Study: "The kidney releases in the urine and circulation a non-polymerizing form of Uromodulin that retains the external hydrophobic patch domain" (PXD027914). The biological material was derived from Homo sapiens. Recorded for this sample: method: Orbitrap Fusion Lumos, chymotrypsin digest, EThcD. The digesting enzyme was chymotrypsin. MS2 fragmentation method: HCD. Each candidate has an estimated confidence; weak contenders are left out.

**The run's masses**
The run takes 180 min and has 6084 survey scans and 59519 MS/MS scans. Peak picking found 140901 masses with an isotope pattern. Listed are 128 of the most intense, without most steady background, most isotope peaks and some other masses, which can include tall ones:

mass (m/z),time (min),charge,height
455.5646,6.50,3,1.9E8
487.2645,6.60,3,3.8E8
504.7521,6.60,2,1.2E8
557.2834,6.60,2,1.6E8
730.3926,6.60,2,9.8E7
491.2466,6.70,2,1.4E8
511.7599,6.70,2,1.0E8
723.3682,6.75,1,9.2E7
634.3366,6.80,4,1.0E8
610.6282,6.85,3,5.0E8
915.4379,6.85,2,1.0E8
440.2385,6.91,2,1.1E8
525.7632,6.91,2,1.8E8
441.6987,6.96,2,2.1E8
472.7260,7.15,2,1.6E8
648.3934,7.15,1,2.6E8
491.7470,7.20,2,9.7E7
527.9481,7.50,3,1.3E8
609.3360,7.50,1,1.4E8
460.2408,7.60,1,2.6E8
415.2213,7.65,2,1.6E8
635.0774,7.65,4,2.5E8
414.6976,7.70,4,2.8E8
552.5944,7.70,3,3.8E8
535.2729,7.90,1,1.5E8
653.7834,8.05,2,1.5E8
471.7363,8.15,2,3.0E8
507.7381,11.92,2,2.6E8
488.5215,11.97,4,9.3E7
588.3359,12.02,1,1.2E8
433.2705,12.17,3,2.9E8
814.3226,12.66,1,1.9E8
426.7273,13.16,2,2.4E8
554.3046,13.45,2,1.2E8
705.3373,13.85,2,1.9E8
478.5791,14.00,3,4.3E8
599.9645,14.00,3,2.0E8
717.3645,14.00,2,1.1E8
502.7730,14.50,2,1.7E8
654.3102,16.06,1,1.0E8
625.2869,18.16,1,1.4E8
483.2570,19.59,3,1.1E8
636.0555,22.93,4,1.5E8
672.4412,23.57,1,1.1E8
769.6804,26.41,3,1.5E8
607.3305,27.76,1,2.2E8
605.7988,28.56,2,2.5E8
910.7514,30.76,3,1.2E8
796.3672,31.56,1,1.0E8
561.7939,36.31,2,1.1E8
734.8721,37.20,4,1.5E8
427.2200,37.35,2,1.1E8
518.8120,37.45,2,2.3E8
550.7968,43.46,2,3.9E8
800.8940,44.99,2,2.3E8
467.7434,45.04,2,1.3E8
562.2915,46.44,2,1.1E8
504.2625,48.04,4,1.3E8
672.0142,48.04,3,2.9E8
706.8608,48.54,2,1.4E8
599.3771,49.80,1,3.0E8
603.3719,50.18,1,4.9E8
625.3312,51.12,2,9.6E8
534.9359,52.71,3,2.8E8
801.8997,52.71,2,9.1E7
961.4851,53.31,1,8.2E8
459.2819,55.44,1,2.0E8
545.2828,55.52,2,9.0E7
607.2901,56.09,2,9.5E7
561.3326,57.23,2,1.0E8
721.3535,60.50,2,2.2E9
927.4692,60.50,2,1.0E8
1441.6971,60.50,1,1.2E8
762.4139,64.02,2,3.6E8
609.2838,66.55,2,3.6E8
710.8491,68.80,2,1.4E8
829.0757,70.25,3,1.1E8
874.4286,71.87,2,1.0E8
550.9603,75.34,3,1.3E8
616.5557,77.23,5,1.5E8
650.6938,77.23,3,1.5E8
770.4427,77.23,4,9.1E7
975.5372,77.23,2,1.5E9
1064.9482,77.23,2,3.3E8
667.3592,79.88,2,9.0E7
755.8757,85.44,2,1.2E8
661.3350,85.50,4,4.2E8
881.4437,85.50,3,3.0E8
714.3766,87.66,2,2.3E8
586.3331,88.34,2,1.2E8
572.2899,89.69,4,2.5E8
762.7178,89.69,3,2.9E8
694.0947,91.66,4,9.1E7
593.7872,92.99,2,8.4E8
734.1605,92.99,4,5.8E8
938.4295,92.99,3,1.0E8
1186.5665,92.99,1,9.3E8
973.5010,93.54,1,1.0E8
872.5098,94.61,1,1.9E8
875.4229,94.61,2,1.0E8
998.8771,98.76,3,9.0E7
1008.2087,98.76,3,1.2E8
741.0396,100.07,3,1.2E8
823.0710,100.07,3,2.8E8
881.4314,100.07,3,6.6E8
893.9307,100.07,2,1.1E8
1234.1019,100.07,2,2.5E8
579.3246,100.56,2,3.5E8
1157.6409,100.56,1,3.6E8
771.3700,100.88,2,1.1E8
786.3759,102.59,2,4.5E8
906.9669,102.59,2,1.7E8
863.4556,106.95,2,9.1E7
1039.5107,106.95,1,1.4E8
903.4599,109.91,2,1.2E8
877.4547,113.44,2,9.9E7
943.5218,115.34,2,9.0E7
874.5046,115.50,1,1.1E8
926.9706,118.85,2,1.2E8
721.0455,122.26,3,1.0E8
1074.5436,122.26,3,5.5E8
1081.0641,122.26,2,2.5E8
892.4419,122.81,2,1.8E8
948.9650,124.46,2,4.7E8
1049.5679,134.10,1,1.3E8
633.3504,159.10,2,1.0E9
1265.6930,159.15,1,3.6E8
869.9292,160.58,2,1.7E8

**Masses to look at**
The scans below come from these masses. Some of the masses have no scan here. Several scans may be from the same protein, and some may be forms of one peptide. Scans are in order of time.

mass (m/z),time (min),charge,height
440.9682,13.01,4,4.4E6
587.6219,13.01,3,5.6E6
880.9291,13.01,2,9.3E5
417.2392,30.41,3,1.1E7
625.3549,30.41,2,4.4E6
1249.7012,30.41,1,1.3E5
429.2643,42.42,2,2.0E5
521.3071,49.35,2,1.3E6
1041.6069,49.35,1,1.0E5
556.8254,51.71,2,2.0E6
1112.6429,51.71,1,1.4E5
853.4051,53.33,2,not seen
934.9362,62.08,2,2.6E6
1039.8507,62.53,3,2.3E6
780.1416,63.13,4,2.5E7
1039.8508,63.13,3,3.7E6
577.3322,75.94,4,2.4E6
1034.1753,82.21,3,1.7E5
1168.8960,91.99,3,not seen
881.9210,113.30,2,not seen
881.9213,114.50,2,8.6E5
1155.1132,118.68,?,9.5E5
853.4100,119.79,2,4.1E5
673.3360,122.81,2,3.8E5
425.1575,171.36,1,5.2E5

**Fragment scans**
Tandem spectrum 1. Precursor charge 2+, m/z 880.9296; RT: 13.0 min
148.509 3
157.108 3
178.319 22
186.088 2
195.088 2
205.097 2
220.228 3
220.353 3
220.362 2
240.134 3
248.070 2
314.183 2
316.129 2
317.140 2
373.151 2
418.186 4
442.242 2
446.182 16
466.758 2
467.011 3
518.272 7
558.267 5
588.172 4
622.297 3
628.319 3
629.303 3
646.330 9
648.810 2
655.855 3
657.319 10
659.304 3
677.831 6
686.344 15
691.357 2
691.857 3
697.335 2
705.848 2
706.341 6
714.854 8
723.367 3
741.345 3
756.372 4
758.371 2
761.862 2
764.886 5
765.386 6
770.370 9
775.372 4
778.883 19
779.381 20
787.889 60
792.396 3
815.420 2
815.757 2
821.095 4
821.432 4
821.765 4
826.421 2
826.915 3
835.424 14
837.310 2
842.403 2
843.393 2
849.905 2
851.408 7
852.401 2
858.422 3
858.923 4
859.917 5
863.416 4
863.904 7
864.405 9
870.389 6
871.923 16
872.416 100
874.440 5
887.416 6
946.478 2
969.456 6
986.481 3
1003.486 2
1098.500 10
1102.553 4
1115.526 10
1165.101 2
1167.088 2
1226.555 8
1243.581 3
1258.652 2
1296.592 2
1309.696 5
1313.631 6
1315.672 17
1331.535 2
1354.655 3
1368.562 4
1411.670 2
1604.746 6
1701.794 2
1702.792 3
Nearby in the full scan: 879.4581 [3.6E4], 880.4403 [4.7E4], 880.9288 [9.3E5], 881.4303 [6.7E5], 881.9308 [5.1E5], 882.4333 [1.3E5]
Peptide: RC(cam)EGRVEVEQKGQW
Confidence in the match: very strong
From: CD5 antigen-like (CD5L, O43866)
Ions assigned: 205.097 y1; 518.272 y4; 646.330 y5; 775.372 y6; 874.440 y7; 1003.486 y8; 1102.553 y9; 1258.652 y10; 1315.672 y11; 1604.746 y13; 317.140 b2; 446.182 b3; 659.304 b5; 758.371 b6; 887.416 b7; 986.481 b8; 1115.526 b9; 558.267 b9^2; 1243.581 b10; 622.297 b10^2; 686.344 b11^2; 714.854 b12^2; 778.883 b13^2; 316.129 y2-NH3; 373.151 y3-NH3; 629.303 y5-NH3; 741.345 b6-NH3; 870.389 b7-NH3; 969.456 b8-NH3; 1098.500 b9-NH3; 1226.555 b10-NH3; 1354.655 b11-NH3; 677.831 b11-NH3^2; 1411.670 b12-NH3; 705.848 b12-H2O^2; 706.341 b12-NH3^2; 770.370 b13-NH3^2; 418.186 a3; 871.923 parent-H2O^2; 872.416 parent-NH3^2; 186.088 internal-GQ; 314.183 internal-QKG; 442.242 internal-EGRV; 779.381 b13^2 iso1

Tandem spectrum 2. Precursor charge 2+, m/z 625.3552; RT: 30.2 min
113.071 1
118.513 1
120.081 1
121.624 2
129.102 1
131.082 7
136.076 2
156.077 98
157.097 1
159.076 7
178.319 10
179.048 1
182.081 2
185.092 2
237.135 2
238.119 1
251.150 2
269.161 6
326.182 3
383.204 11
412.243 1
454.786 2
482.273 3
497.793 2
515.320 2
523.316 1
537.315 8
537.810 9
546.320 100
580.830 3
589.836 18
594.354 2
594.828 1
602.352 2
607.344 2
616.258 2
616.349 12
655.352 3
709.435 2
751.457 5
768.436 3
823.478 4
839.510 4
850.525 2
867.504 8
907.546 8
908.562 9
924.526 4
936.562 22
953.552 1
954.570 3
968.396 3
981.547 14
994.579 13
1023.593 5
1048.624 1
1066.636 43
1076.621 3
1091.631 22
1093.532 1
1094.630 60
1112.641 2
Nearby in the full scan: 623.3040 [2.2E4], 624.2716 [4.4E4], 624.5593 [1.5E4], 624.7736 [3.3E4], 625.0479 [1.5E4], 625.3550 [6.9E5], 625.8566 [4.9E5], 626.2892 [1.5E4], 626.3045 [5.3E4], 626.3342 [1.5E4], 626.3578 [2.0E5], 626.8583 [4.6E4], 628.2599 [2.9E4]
Peptide: ASPSGVRLVGGLH
Confidence in the match: very strong
From: CD5 antigen-like (CD5L, O43866)
Ions assigned: 156.077 y1; 269.161 y2; 326.182 y3; 383.204 y4; 482.273 y5; 751.457 y7; 850.525 y8; 907.546 y9; 994.579 y10; 497.793 y10^2; 1091.631 y11; 546.320 y11^2; 589.836 y12^2; 159.076 b2; 655.352 b7; 768.436 b8; 867.504 b9; 924.526 b10; 981.547 b11; 1094.630 b12; 251.150 y2-H2O; 537.315 y11-H2O^2; 537.810 y11-NH3^2; 580.830 y12-H2O^2; 238.119 b3-H2O; 1076.621 b12-H2O; 131.082 a2; 839.510 a9; 953.552 a11; 1066.636 a12; 616.349 parent-H2O^2; 129.102 internal-GV-CO; 157.097 internal-GV; 185.092 internal-SP

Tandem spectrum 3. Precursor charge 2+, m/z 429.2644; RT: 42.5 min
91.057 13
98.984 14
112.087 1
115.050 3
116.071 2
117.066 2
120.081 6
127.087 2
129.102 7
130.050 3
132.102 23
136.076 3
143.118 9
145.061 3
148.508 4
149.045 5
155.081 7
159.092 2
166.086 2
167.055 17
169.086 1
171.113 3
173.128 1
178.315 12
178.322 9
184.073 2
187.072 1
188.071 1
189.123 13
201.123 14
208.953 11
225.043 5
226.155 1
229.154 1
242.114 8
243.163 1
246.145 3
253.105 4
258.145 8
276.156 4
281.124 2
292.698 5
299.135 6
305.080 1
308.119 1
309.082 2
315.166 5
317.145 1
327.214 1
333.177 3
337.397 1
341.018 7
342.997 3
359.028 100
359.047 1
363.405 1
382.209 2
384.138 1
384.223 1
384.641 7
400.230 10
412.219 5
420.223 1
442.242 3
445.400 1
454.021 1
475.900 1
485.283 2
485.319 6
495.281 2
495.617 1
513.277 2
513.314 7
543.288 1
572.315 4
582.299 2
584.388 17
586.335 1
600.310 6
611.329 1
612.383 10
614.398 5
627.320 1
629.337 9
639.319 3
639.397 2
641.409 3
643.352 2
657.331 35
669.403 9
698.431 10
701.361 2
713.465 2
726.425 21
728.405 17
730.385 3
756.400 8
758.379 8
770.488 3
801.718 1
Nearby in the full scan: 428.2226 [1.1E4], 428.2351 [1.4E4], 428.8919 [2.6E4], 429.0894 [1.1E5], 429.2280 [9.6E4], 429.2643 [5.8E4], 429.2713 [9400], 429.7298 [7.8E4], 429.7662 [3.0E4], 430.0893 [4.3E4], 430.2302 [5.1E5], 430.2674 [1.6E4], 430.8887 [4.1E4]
Peptide: SGVRLVGGL
Confidence in the match: very strong
From: CD5 antigen-like (CD5L, O43866)
Ions assigned: 132.102 y1; 189.123 y2; 246.145 y3; 614.398 y6; 713.465 y7; 770.488 y8; 145.061 b2; 400.230 b4; 513.314 b5; 612.383 b6; 669.403 b7; 726.425 b8; 171.113 y2-H2O; 117.066 a2; 485.319 a5; 584.388 a6; 641.409 a7; 698.431 a8; 112.087 imm. R-NH3

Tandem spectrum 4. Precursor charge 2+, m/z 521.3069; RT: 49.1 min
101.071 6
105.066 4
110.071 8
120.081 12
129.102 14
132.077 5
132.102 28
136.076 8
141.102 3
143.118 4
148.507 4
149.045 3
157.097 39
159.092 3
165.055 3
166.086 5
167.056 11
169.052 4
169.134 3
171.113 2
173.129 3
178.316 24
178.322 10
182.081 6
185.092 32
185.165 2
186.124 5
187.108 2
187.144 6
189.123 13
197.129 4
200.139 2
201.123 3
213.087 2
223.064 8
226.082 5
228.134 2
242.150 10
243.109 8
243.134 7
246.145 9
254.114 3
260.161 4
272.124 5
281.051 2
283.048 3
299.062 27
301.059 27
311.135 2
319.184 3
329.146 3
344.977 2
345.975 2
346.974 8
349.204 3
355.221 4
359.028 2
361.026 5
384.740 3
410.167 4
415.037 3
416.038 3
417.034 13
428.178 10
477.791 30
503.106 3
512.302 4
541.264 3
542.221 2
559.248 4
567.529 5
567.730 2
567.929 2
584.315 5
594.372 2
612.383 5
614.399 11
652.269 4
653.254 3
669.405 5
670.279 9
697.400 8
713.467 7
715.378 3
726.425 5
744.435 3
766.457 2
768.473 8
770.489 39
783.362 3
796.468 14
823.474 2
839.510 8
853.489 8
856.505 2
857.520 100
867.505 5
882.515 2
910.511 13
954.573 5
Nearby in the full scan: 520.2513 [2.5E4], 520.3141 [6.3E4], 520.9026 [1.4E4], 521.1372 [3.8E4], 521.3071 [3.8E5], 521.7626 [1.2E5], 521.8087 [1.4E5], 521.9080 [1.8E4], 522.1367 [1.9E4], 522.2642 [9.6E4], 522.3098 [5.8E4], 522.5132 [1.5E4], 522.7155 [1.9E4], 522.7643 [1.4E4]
Against scan 3, this peptide measures about 184.09 Da heavier. Shared peaks include that scan's y1, y2, y3, y6, y7 and y8. Shifted by that mass: that scan's b2 to 329.146 (b4 here), b4 to 584.315 (b6 here), b5 to 697.400 (b7 here), b6 to 796.468 (b8 here), b7 to 853.489 (b9 here).
Peptide: SPSGVRLVGGL
Confidence in the match: very strong
From: CD5 antigen-like (CD5L, O43866)
Ions assigned: 132.102 y1; 189.123 y2; 246.145 y3; 614.399 y6; 713.467 y7; 770.489 y8; 857.520 y9; 954.573 y10; 477.791 y10^2; 185.092 b2; 272.124 b3; 329.146 b4; 584.315 b6; 697.400 b7; 349.204 b7^2; 796.468 b8; 853.489 b9; 910.511 b10; 171.113 y2-H2O; 228.134 y3-H2O; 839.510 y9-H2O; 254.114 b3-H2O; 311.135 b4-H2O; 157.097 a2; 669.405 a7; 768.473 a8; 882.515 a10; 512.302 parent-H2O^2

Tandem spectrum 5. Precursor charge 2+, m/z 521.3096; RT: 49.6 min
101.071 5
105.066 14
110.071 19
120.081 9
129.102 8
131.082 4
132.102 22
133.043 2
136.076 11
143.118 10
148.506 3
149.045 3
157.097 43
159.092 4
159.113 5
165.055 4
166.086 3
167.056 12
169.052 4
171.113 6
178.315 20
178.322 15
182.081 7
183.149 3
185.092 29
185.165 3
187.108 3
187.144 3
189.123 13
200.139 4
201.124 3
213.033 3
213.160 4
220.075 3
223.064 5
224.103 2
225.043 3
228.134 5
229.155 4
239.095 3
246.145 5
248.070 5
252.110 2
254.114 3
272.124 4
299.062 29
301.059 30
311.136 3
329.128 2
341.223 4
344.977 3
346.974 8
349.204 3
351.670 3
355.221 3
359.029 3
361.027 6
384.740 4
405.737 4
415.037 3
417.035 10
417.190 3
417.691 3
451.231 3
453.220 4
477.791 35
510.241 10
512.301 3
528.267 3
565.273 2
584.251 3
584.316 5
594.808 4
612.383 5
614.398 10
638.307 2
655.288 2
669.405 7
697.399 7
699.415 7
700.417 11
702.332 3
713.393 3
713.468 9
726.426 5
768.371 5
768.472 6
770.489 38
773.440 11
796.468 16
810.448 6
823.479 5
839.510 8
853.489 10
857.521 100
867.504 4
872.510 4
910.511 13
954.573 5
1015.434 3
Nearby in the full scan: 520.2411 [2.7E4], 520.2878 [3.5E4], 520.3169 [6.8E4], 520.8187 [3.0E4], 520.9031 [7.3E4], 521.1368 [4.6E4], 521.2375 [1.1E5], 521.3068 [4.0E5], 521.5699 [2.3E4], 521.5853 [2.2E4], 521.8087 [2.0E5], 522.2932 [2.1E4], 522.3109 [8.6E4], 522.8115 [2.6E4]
Same precursor as scan 4. The peaks in common include that scan's y2, y3, y6, y7, y8, y9, y10 and y10^2.
Peptide: SPSGVRLVGGL
Confidence in the match: strong
From: CD5 antigen-like (CD5L, O43866)
Ions assigned: 132.102 y1; 189.123 y2; 246.145 y3; 614.398 y6; 713.468 y7; 770.489 y8; 857.521 y9; 954.573 y10; 477.791 y10^2; 185.092 b2; 272.124 b3; 584.316 b6; 697.399 b7; 349.204 b7^2; 796.468 b8; 853.489 b9; 910.511 b10; 171.113 y2-H2O; 228.134 y3-H2O; 839.510 y9-H2O; 254.114 b3-H2O; 311.136 b4-H2O; 157.097 a2; 669.405 a7; 768.472 a8; 512.301 parent-H2O^2; 185.165 internal-LV-CO; 213.160 internal-LV

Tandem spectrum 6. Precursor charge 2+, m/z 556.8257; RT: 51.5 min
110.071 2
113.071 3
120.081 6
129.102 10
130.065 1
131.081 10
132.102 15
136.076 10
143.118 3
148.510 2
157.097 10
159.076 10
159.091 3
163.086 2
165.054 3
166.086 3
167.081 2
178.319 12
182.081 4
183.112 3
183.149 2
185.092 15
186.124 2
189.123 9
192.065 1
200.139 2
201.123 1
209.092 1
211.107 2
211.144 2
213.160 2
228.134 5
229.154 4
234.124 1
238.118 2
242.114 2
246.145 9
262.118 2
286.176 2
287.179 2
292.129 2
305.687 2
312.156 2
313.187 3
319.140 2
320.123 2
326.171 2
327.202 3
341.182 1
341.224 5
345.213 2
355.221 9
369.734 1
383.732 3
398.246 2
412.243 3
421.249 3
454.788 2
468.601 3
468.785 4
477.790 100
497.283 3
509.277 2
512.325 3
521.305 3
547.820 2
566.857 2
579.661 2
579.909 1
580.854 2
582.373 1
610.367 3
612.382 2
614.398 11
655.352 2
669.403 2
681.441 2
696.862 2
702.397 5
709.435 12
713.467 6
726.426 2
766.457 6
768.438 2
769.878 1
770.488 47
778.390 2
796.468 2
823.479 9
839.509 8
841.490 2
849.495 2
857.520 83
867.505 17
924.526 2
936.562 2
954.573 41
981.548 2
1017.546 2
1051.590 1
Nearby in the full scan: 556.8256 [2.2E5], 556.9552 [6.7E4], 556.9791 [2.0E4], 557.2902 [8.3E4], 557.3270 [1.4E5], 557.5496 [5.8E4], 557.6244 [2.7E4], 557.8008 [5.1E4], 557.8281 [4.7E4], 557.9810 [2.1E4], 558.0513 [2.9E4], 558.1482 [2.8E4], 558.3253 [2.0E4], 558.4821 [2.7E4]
Compared with scan 5, this peptide measures about 71.03 Da heavier. Recurring here: scan 5's y2, y3, y6, y7, y8, y9, y10 and y10^2. Shifted by that mass: that scan's b6 to 655.352 (b7 here), b7 to 768.438 (b8 here), b8 to 867.505 (b9 here), b9 to 924.526 (b10 here), b10 to 981.548 (b11 here).
Peptide: ASPSGVRLVGGL
Confidence in the match: very strong
From: CD5 antigen-like (CD5L, O43866)
Ions assigned: 132.102 y1; 189.123 y2; 246.145 y3; 345.213 y4; 614.398 y6; 713.467 y7; 770.488 y8; 857.520 y9; 954.573 y10; 477.790 y10^2; 521.305 y11^2; 159.076 b2; 655.352 b7; 768.438 b8; 867.505 b9; 924.526 b10; 981.548 b11; 327.202 y4-H2O; 839.509 y9-H2O; 936.562 y10-H2O; 468.785 y10-H2O^2; 238.118 b3-H2O; 849.495 b9-H2O; 131.081 a2; 228.134 a3; 547.820 parent-H2O^2; 129.102 internal-GV-CO; 157.097 internal-GV; 167.081 internal-SP-H2O; 185.092 internal-SP; 213.160 internal-LV; 242.114 internal-PSG; 341.182 internal-PSGV; 497.283 internal-PSGVR; 610.367 internal-PSGVRL

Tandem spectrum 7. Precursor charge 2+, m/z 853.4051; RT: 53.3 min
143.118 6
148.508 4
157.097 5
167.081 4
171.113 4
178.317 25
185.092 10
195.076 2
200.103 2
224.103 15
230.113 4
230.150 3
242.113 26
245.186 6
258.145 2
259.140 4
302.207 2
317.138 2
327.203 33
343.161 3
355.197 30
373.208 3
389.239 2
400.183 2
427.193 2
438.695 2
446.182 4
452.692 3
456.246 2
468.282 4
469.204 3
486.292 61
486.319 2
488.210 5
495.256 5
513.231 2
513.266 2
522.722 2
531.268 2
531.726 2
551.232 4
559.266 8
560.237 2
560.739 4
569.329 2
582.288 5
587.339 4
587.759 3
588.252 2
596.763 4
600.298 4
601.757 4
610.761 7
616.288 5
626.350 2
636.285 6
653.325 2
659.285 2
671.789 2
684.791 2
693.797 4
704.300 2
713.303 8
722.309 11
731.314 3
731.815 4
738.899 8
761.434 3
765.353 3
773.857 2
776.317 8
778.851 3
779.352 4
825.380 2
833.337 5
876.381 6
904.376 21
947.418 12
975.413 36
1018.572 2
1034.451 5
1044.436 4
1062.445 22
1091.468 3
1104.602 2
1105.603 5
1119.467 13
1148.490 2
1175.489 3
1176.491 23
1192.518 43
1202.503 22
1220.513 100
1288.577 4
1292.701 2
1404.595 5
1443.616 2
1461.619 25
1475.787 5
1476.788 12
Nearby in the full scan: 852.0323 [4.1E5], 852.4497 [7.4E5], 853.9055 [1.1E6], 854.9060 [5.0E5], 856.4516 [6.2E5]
Peptide: C(cam)RELGC(cam)GAASGTPSGIL
Confidence in the match: very strong
From: CD5 antigen-like (CD5L, O43866)
Ions assigned: 245.186 y2; 302.207 y3; 389.239 y4; 486.292 y5; 587.339 y6; 317.138 b2; 446.182 b3; 559.266 b4; 616.288 b5; 776.317 b6; 833.337 b7; 904.376 b8; 452.692 b8^2; 975.413 b9; 488.210 b9^2; 1062.445 b10; 531.726 b10^2; 1119.467 b11; 560.237 b11^2; 1220.513 b12; 610.761 b12^2; 659.285 b13^2; 1404.595 b14; 1461.619 b15; 731.314 b15^2; 468.282 y5-H2O; 569.329 y6-H2O; 626.350 y7-H2O; 1044.436 b10-H2O; 522.722 b10-H2O^2; 551.232 b11-H2O^2; 1202.503 b12-H2O; 601.757 b12-H2O^2; 693.797 b14-H2O^2; 1443.616 b15-H2O; 722.309 b15-H2O^2; 778.851 b16-H2O^2; 531.268 a4; 876.381 a8; 947.418 a9; 1034.451 a10; 1091.468 a11; 1192.518 a12; 143.118 internal-LG-CO; 157.097 internal-PS-CO; 167.081 internal-PS-H2O; 171.113 internal-LG; 185.092 internal-PS; 200.103 internal-GAA; 224.103 internal-PSG-H2O; 230.113 internal-AAS; 242.113 internal-PSG; 258.145 internal-SGI; 343.161 internal-SGTP; 355.197 internal-PSGI; 731.815 b15^2 iso1; 779.352 b16-H2O^2 iso1

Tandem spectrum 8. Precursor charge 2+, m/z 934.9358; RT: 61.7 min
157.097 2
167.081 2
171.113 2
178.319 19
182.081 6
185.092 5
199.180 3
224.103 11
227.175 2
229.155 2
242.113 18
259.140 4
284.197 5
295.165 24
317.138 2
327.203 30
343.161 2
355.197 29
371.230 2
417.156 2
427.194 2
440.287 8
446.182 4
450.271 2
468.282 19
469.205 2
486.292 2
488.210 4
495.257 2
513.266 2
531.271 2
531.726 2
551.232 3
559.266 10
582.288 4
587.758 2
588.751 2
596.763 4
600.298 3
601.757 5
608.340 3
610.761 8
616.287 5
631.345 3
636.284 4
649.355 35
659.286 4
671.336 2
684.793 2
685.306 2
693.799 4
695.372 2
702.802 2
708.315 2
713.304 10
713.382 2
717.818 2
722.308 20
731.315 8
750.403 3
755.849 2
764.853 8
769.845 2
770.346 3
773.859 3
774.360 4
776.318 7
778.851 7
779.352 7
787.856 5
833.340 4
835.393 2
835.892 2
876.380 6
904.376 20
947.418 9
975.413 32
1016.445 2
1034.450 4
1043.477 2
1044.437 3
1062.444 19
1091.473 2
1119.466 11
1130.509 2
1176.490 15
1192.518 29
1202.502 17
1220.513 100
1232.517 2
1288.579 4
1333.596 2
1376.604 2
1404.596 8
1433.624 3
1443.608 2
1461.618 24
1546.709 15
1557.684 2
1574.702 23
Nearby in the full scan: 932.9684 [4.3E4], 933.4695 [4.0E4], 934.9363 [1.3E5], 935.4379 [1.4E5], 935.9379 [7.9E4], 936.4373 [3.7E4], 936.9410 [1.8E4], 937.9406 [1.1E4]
Against scan 7, this peptide measures about 163.06 Da heavier. Recurring here: scan 7's b10^2, b11, b12, b12^2, b13^2, b14, b15 and b15^2. Moved by the same mass: that scan's y5 to 649.355 (y6 here), y6 to 750.403 (y7 here).
Peptide: C(cam)RELGC(cam)GAASGTPSGILY
Confidence in the match: very strong
From: CD5 antigen-like (CD5L, O43866)
Ions assigned: 182.081 y1; 295.165 y2; 649.355 y6; 750.403 y7; 317.138 b2; 446.182 b3; 559.266 b4; 616.287 b5; 776.318 b6; 833.340 b7; 904.376 b8; 975.413 b9; 488.210 b9^2; 1062.444 b10; 531.726 b10^2; 1119.466 b11; 1220.513 b12; 610.761 b12^2; 659.286 b13^2; 1404.596 b14; 702.802 b14^2; 1461.618 b15; 731.315 b15^2; 1574.702 b16; 787.856 b16^2; 631.345 y6-H2O; 1044.437 b10-H2O; 551.232 b11-H2O^2; 1202.502 b12-H2O; 601.757 b12-H2O^2; 693.799 b14-H2O^2; 1443.608 b15-H2O; 722.308 b15-H2O^2; 1557.684 b16-NH3; 778.851 b16-H2O^2; 835.393 b17-H2O^2; 835.892 b17-NH3^2; 531.271 a4; 876.380 a8; 947.418 a9; 1034.450 a10; 1091.473 a11; 1192.518 a12; 1376.604 a14; 1433.624 a15; 1546.709 a16; 157.097 internal-PS-CO; 167.081 internal-PS-H2O; 171.113 internal-LG; 185.092 internal-PS; 199.180 internal-IL-CO; 224.103 internal-PSG-H2O; 227.175 internal-IL; 242.113 internal-PSG; 284.197 internal-GIL; 343.161 internal-SGTP; 355.197 internal-PSGI; 371.230 internal-SGIL; 468.282 internal-PSGIL; 779.352 b16-H2O^2 iso1

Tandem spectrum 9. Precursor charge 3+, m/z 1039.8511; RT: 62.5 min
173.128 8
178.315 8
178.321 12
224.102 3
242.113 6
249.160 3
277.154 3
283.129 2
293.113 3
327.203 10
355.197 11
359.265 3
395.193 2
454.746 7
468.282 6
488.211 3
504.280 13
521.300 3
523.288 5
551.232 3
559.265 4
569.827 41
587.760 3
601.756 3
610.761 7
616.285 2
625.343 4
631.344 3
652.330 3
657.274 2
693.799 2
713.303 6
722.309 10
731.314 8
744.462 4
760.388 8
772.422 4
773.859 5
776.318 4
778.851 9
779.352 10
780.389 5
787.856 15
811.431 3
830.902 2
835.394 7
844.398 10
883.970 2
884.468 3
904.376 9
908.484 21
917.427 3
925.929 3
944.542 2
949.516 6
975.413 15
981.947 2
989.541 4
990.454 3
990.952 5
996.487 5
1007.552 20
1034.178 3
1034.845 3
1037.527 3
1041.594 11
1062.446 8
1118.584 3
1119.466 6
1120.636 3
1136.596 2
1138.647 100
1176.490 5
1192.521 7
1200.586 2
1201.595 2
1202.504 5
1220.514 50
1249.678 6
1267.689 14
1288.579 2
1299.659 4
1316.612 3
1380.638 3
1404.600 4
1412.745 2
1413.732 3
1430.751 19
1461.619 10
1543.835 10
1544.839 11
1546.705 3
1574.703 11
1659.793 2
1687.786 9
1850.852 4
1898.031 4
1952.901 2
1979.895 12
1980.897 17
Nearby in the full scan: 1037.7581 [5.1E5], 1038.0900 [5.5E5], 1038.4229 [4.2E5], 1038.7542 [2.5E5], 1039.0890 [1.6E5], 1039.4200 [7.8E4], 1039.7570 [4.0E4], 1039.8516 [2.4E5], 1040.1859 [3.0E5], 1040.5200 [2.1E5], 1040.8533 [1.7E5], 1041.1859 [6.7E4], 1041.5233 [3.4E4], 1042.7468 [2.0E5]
Against scan 8, this peptide measures about 1248.67 Da heavier. The peaks in common include that scan's b11, b12, b12^2, b14, b15, b15^2, b16 and b16^2. Shifted by that mass: scan 8's y1 to 1430.751 (y12 here), y2 to 1543.835 (y13 here), y6 to 1898.031 (y17 here).
Peptide: C(cam)RELGC(cam)GAASGTPSGILYEPPAEKEQKVL
Confidence in the match: very strong
From: CD5 antigen-like (CD5L, O43866)
Ions assigned: 359.265 y3; 744.462 y6; 944.542 y8; 1041.594 y9; 521.300 y9^2; 1138.647 y10; 569.827 y10^2; 1267.689 y11; 1430.751 y12; 1543.835 y13; 772.422 y13^2; 1898.031 y17; 949.516 y17^2; 559.265 b4; 616.285 b5; 776.318 b6; 904.376 b8; 975.413 b9; 488.211 b9^2; 1062.446 b10; 1119.466 b11; 1220.514 b12; 610.761 b12^2; 1404.600 b14; 1461.619 b15; 731.314 b15^2; 1574.703 b16; 787.856 b16^2; 1687.786 b17; 844.398 b17^2; 1850.852 b18; 925.929 b18^2; 1979.895 b19; 990.454 b19^2; 1120.636 y10-H2O; 1249.678 y11-H2O; 625.343 y11-H2O^2; 1412.745 y12-H2O; 1413.732 y12-NH3; 551.232 b11-H2O^2; 1202.504 b12-H2O; 601.756 b12-H2O^2; 693.799 b14-H2O^2; 722.309 b15-H2O^2; 778.851 b16-H2O^2; 835.394 b17-H2O^2; 1192.521 a12; 1546.705 a16; 1659.793 a17; 1034.178 parent-NH3^3; 224.102 internal-PSG-H2O; 242.113 internal-PSG; 249.160 internal-LY-CO; 277.154 internal-LY; 293.113 internal-YE; 355.197 internal-PSGI; 395.193 internal-EPPA; 468.282 internal-PSGIL; 523.288 internal-PPAEK; 631.344 internal-PSGILY; 652.330 internal-PPAEKE; 779.352 b16-H2O^2 iso1; 990.952 b19^2 iso1; 1544.839 y13 iso1; 1980.897 b19 iso1

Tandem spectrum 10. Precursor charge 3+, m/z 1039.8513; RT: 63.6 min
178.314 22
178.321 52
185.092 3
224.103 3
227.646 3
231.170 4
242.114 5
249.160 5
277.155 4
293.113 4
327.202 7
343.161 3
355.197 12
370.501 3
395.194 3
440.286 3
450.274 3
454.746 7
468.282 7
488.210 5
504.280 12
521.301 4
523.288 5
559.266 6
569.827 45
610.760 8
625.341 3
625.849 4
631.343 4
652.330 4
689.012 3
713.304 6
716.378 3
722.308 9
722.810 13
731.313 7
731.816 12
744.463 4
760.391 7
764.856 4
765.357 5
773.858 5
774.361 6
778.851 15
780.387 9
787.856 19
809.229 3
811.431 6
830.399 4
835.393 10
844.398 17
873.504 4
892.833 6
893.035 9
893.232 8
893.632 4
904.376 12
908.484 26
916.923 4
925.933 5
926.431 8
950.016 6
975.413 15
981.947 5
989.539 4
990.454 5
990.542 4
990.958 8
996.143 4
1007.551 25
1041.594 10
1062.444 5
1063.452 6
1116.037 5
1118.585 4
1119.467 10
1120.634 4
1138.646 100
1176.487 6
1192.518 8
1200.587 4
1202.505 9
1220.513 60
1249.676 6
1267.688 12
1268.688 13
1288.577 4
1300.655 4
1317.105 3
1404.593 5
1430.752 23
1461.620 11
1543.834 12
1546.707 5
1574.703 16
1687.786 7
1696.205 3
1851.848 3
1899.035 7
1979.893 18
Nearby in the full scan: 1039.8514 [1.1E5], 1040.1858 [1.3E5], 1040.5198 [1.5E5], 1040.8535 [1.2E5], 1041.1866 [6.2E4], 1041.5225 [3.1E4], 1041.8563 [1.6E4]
The same precursor as scan 9. Recurring here: scan 9's y6, y9, y9^2, y10, y10^2, y11, y12 and y13.
Peptide: C(cam)RELGC(cam)GAASGTPSGILYEPPAEKEQKVL
Confidence in the match: very strong
From: CD5 antigen-like (CD5L, O43866)
Ions assigned: 231.170 y2; 744.463 y6; 873.504 y7; 1041.594 y9; 521.301 y9^2; 1138.646 y10; 569.827 y10^2; 1267.688 y11; 1430.752 y12; 1543.834 y13; 559.266 b4; 904.376 b8; 975.413 b9; 488.210 b9^2; 1062.444 b10; 1119.467 b11; 1220.513 b12; 610.760 b12^2; 1404.593 b14; 1461.620 b15; 731.313 b15^2; 1574.703 b16; 787.856 b16^2; 1687.786 b17; 844.398 b17^2; 925.933 b18^2; 1979.893 b19; 990.454 b19^2; 1120.634 y10-H2O; 1249.676 y11-H2O; 625.341 y11-H2O^2; 1202.505 b12-H2O; 722.308 b15-H2O^2; 778.851 b16-H2O^2; 835.393 b17-H2O^2; 916.923 b18-H2O^2; 981.947 b19-NH3^2; 1192.518 a12; 1546.707 a16; 185.092 internal-PS; 224.103 internal-PSG-H2O; 242.114 internal-PSG; 249.160 internal-LY-CO; 277.155 internal-LY; 293.113 internal-YE; 343.161 internal-SGTP; 355.197 internal-PSGI; 395.194 internal-EPPA; 468.282 internal-PSGIL; 523.288 internal-PPAEK; 631.343 internal-PSGILY; 652.330 internal-PPAEKE; 625.849 y11-H2O^2 iso1; 722.810 b15-H2O^2 iso1; 731.816 b15^2 iso1; 926.431 b18^2 iso1; 990.958 b19^2 iso1; 1063.452 b10 iso1; 1268.688 y11 iso1

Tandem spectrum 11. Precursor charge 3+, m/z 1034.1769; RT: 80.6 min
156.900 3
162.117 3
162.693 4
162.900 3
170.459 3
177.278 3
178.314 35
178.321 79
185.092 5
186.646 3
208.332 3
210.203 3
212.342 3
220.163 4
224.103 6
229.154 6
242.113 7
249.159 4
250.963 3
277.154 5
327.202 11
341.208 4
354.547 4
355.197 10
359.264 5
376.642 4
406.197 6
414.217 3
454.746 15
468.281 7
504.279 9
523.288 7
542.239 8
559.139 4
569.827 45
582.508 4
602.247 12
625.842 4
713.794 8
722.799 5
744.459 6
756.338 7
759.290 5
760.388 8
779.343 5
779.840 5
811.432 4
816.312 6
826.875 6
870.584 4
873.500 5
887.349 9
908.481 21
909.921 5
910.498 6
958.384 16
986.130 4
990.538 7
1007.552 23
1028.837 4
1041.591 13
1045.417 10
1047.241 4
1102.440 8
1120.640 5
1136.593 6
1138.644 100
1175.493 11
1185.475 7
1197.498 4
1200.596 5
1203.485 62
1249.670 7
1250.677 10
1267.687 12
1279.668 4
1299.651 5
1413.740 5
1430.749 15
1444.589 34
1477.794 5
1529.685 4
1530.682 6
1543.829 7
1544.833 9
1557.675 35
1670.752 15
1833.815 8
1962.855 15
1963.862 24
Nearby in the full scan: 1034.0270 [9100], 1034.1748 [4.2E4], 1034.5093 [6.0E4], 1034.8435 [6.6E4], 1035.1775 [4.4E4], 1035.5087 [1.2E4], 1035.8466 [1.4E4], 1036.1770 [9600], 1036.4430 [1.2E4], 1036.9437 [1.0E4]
Relative to scan 9, this peptide measures about 17.02 Da lighter. The peaks in common include scan 9's y3, y6, y9, y10, y10^2, y11, y12 and y13. Moved by the same mass: that scan's b4 to 542.239, b6 to 759.290, b8 to 887.349, b9 to 958.384, b10 to 1045.417.
Peptide: C(pyrocam)RELGC(cam)GAASGTPSGILYEPPAEKEQKVL
Confidence in the match: moderate
From: CD5 antigen-like (CD5L, O43866), if the peptide is right
Ions assigned: 359.264 y3; 744.459 y6; 873.500 y7; 1041.591 y9; 1138.644 y10; 569.827 y10^2; 1267.687 y11; 1430.749 y12; 1543.829 y13; 542.239 b4; 759.290 b6; 816.312 b7; 887.349 b8; 958.384 b9; 1045.417 b10; 1102.440 b11; 1203.485 b12; 602.247 b12^2; 1444.589 b15; 722.799 b15^2; 1557.675 b16; 779.343 b16^2; 1670.752 b17; 1833.815 b18; 1962.855 b19; 1120.640 y10-H2O; 1249.670 y11-H2O; 1185.475 b12-H2O; 713.794 b15-H2O^2; 826.875 b17-H2O^2; 1175.493 a12; 1529.685 a16; 185.092 internal-PS; 224.103 internal-PSG-H2O; 242.113 internal-PSG; 249.159 internal-LY-CO; 277.154 internal-LY; 355.197 internal-PSGI; 406.197 internal-LYE; 468.281 internal-PSGIL; 523.288 internal-PPAEK; 779.840 b16^2 iso1; 1250.677 y11-H2O iso1; 1530.682 a16 iso1; 1544.833 y13 iso1; 1963.862 b19 iso1

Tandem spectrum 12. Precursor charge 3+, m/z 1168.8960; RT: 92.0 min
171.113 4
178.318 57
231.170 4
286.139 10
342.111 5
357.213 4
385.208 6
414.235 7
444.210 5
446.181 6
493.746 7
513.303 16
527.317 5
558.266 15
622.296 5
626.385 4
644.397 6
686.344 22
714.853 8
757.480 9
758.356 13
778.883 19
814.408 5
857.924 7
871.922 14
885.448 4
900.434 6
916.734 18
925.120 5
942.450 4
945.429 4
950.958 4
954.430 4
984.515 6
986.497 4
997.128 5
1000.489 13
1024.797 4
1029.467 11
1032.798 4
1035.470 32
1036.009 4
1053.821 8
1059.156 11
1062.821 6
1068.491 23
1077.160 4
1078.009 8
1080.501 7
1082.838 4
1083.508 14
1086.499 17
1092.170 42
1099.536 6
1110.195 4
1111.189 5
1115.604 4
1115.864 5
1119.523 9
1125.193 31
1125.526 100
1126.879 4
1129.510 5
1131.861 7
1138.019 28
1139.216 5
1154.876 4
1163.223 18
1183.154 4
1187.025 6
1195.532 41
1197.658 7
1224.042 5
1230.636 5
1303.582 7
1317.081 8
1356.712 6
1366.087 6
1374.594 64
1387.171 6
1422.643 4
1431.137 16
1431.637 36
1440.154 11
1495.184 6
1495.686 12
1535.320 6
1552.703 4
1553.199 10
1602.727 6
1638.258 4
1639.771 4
Against scan 1, the neutral mass is about 1743.82 Da heavier. Recurring here: scan 1's b3, b9^2, b10^2, b11^2, b12^2 and b13^2.
Peptide: RC(cam)EGRVEVEQKGQWGTVC(cam)DDGWDIKDVAVL
Confidence in the match: very strong
From: CD5 antigen-like (CD5L, O43866)
Ions assigned: 231.170 y2; 644.397 y6; 757.480 y7; 1115.604 y10; 1230.636 y11; 446.181 b3; 444.210 b7^2; 493.746 b8^2; 558.266 b9^2; 622.296 b10^2; 686.344 b11^2; 714.853 b12^2; 778.883 b13^2; 871.922 b14^2; 900.434 b15^2; 950.958 b16^2; 1000.489 b17^2; 1080.501 b18^2; 1138.019 b19^2; 1195.532 b20^2; 1224.042 b21^2; 1317.081 b22^2; 1374.594 b23^2; 1431.137 b24^2; 1495.184 b25^2; 1552.703 b26^2; 626.385 y6-H2O; 942.450 b16-NH3^2; 1129.510 b19-NH3^2; 1187.025 b20-NH3^2; 1366.087 b23-NH3^2; 1163.223 parent-NH3^3; 286.139 internal-DVA; 357.213 internal-DIK; 385.208 internal-DVAV; 414.235 internal-KDVA; 1431.637 b24^2 iso1; 1495.686 b25^2 iso1; 1553.199 b26^2 iso1

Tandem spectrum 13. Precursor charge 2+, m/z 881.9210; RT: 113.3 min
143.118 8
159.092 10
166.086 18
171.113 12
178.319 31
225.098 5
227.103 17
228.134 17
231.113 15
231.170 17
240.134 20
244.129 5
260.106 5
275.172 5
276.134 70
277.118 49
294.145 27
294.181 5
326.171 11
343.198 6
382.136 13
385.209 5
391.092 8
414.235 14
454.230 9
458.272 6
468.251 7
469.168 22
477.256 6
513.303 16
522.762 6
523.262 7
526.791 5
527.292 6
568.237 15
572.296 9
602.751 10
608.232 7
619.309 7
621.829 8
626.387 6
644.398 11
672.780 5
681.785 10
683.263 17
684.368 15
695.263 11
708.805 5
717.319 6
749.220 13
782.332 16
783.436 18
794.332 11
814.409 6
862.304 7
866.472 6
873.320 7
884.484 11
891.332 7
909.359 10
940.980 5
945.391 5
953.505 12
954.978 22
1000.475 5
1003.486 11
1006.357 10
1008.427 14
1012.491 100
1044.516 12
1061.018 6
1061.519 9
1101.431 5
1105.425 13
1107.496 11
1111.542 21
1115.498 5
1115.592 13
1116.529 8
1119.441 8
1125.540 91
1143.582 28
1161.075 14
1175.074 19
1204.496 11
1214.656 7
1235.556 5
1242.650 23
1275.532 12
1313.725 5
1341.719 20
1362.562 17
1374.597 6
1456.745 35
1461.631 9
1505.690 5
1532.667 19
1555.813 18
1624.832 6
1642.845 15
Compared with scan 12, this peptide measures about 1741.84 Da lighter. Shared peaks include that scan's y2 and y6. Shifted by that mass, divided by the ion's charge: scan 12's b26^2 to 681.785 (b12^2 here).
Peptide: GTVC(cam)DDGWDIKDVAVL
Confidence in the match: strong
From: CD5 antigen-like (CD5L, O43866)
Ions assigned: 231.170 y2; 644.398 y6; 1505.690 y13; 891.332 b8; 1006.357 b9; 1119.441 b10; 1362.562 b12; 681.785 b12^2; 1461.631 b13; 1532.667 b14; 626.387 y6-H2O; 240.134 b3-H2O; 873.320 b8-H2O; 1101.431 b10-H2O; 672.780 b12-H2O^2; 159.092 imm. W

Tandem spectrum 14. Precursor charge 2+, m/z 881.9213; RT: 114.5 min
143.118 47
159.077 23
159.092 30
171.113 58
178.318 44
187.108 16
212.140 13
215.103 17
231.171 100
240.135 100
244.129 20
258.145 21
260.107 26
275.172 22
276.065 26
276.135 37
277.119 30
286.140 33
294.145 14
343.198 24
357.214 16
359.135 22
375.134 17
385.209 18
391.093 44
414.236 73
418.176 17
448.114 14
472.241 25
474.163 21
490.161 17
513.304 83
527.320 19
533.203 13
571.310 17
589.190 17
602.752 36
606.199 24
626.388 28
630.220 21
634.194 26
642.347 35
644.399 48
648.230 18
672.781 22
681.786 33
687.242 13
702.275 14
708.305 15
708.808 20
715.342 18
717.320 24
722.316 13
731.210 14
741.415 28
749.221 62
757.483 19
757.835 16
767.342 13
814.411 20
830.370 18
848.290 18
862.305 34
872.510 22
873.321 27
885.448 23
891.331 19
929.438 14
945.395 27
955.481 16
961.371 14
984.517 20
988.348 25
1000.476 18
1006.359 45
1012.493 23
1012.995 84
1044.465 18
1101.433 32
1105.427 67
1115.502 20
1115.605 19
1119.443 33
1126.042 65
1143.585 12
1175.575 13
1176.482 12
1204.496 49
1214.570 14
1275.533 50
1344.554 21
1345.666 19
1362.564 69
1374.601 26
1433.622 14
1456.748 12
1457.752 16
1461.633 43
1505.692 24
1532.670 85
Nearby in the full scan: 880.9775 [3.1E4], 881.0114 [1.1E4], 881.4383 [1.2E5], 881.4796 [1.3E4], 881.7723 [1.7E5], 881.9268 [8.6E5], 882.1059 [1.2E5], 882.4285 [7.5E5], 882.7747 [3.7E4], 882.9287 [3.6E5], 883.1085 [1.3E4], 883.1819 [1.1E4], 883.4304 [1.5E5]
The same precursor as scan 13. Shared peaks include that scan's b10, b12, b12^2, b13, b14, y2, y6 and y13.
Peptide: GTVC(cam)DDGWDIKDVAVL
Confidence in the match: very strong
From: CD5 antigen-like (CD5L, O43866)
Ions assigned: 231.171 y2; 644.399 y6; 757.483 y7; 872.510 y8; 1115.605 y10; 1345.666 y12; 1505.692 y13; 159.077 b2; 258.145 b3; 418.176 b4; 533.203 b5; 648.230 b6; 891.331 b8; 1006.359 b9; 1119.443 b10; 1362.564 b12; 681.786 b12^2; 1461.633 b13; 1532.670 b14; 626.388 y6-H2O; 240.135 b3-H2O; 630.220 b6-H2O; 687.242 b7-H2O; 873.321 b8-H2O; 988.348 b9-H2O; 1101.433 b10-H2O; 1344.554 b12-H2O; 672.781 b12-H2O^2; 722.316 b13-H2O^2; 757.835 b14-H2O^2; 286.140 internal-DVA; 343.198 internal-KDV; 357.214 internal-DIK; 359.135 internal-DGW; 375.134 internal-VC(cam)D; 385.209 internal-DVAV; 391.093 internal-C(cam)DD; 414.236 internal-KDVA; 448.114 internal-C(cam)DDG; 472.241 internal-DIKD; 474.163 internal-DDGW; 490.161 internal-VC(cam)DD; 159.092 imm. W

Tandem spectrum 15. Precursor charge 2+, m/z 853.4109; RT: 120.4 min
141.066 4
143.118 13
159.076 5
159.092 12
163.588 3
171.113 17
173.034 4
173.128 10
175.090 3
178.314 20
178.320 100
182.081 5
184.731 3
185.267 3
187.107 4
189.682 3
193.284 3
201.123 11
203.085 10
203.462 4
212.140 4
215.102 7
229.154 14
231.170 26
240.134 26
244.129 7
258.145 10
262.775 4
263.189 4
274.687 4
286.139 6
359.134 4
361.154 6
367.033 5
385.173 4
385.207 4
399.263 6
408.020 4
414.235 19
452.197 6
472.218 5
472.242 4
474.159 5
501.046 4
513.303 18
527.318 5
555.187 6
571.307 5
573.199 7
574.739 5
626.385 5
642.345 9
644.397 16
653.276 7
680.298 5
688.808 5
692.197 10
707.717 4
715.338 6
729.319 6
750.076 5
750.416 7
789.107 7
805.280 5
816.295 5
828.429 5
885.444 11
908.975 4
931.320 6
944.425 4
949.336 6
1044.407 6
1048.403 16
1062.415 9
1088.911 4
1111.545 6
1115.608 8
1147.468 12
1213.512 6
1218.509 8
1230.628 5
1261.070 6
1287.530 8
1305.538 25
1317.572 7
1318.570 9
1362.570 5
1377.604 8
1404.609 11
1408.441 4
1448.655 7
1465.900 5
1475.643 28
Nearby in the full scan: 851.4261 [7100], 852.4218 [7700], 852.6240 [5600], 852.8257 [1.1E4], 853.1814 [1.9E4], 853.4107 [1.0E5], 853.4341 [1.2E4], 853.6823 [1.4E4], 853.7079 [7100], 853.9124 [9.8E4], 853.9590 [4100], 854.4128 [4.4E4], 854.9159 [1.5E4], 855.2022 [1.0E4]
Against scan 13, the neutral mass is about 57.02 Da lighter. The peaks in common include that scan's y2 and y6. Shifted by that mass, divided by the ion's charge: scan 13's b9 to 949.336, b10 to 1062.415, b12 to 1305.538, b12^2 to 653.276, b13 to 1404.609.
Peptide: GTVCDDGWDIKDVAVL
Confidence in the match: strong
From: CD5 antigen-like (CD5L, O43866)
Ions assigned: 231.170 y2; 644.397 y6; 1115.608 y10; 1230.628 y11; 159.076 b2; 258.145 b3; 361.154 b4; 949.336 b9; 1062.415 b10; 1305.538 b12; 653.276 b12^2; 1404.609 b13; 1475.643 b14; 626.385 y6-H2O; 141.066 b2-H2O; 240.134 b3-H2O; 573.199 b6-H2O; 816.295 b8-H2O; 931.320 b9-H2O; 1044.407 b10-H2O; 1287.530 b12-H2O; 729.319 b14-H2O^2; 286.139 internal-DVA; 359.134 internal-DGW; 385.207 internal-DVAV; 414.235 internal-KDVA; 472.218 internal-GWDI; 472.242 internal-DIKD; 474.159 internal-DDGW; 159.092 imm. W

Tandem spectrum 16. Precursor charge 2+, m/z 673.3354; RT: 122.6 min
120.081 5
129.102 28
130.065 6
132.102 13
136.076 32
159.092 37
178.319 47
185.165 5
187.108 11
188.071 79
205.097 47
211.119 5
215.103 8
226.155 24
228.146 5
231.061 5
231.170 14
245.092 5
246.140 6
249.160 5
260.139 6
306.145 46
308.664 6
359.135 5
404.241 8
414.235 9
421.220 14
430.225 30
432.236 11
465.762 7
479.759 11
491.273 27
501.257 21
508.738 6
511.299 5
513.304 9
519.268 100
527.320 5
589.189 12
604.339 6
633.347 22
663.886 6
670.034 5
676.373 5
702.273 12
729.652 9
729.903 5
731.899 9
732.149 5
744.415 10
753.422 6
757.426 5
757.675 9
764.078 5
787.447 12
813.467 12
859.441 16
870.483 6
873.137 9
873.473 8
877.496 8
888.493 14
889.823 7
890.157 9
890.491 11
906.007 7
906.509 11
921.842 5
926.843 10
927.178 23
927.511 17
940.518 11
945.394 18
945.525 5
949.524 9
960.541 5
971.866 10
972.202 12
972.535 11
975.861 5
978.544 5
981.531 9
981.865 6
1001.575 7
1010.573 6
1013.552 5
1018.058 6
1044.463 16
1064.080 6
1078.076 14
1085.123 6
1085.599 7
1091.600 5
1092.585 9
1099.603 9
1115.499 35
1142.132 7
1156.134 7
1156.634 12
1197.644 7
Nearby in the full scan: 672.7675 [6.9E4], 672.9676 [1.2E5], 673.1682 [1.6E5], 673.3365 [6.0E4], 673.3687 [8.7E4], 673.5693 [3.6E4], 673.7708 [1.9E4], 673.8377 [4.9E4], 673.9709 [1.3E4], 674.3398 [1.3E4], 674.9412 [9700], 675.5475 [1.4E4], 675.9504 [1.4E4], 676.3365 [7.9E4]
Relative to scan 15, the neutral mass is about 360.15 Da lighter. Recurring here: that scan's y2. Shifted by that mass: that scan's b9 to 589.189 (b5 here), b10 to 702.273 (b6 here), b12 to 945.394 (b8 here), b13 to 1044.463 (b9 here), b14 to 1115.499 (b10 here).
Peptide: DDGWDIKDVAVL
Confidence in the match: strong
From: CD5 antigen-like (CD5L, O43866)
Ions assigned: 132.102 y1; 231.170 y2; 231.061 b2; 589.189 b5; 702.273 b6; 945.394 b8; 1044.463 b9; 1115.499 b10; 159.092 imm. W

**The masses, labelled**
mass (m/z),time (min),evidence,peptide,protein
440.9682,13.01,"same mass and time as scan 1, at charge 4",RC(cam)EGRVEVEQKGQW,CD5L
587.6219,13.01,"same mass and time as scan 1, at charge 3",RC(cam)EGRVEVEQKGQW,CD5L
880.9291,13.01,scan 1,RC(cam)EGRVEVEQKGQW,CD5L
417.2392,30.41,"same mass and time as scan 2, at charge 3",ASPSGVRLVGGLH,CD5L
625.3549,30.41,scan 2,ASPSGVRLVGGLH,CD5L
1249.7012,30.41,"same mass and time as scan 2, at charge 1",ASPSGVRLVGGLH,CD5L
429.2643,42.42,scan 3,SGVRLVGGL,CD5L
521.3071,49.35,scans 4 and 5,SPSGVRLVGGL,CD5L
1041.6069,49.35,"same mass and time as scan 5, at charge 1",SPSGVRLVGGL,CD5L
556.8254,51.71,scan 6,ASPSGVRLVGGL,CD5L
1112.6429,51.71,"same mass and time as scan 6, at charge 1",ASPSGVRLVGGL,CD5L
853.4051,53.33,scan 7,C(cam)RELGC(cam)GAASGTPSGIL,CD5L
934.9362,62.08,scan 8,C(cam)RELGC(cam)GAASGTPSGILY,CD5L
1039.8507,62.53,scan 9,C(cam)RELGC(cam)GAASGTPSGILYEPPAEKEQKVL,CD5L
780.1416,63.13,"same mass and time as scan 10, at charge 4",C(cam)RELGC(cam)GAASGTPSGILYEPPAEKEQKVL,CD5L
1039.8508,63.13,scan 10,C(cam)RELGC(cam)GAASGTPSGILYEPPAEKEQKVL,CD5L
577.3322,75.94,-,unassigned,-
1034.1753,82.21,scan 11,C(pyrocam)RELGC(cam)GAASGTPSGILYEPPAEKEQKVL (uncertain),"CD5L, if the peptide is right"
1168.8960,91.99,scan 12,RC(cam)EGRVEVEQKGQWGTVC(cam)DDGWDIKDVAVL,CD5L
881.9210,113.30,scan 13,GTVC(cam)DDGWDIKDVAVL,CD5L
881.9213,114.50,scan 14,GTVC(cam)DDGWDIKDVAVL,CD5L
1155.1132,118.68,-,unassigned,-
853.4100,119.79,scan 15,GTVCDDGWDIKDVAVL,CD5L
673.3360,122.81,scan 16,DDGWDIKDVAVL,CD5L
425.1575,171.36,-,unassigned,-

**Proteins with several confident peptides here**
- Scans 1, 2, 3, 4, 5, 6, 7, 8, 9, 10, 12, 13, 14, 15 and 16: 11 peptides of CD5 antigen-like (CD5L, O43866). These scans cover residues 19-90 of its 347 residues. Scan 11 may belong here too.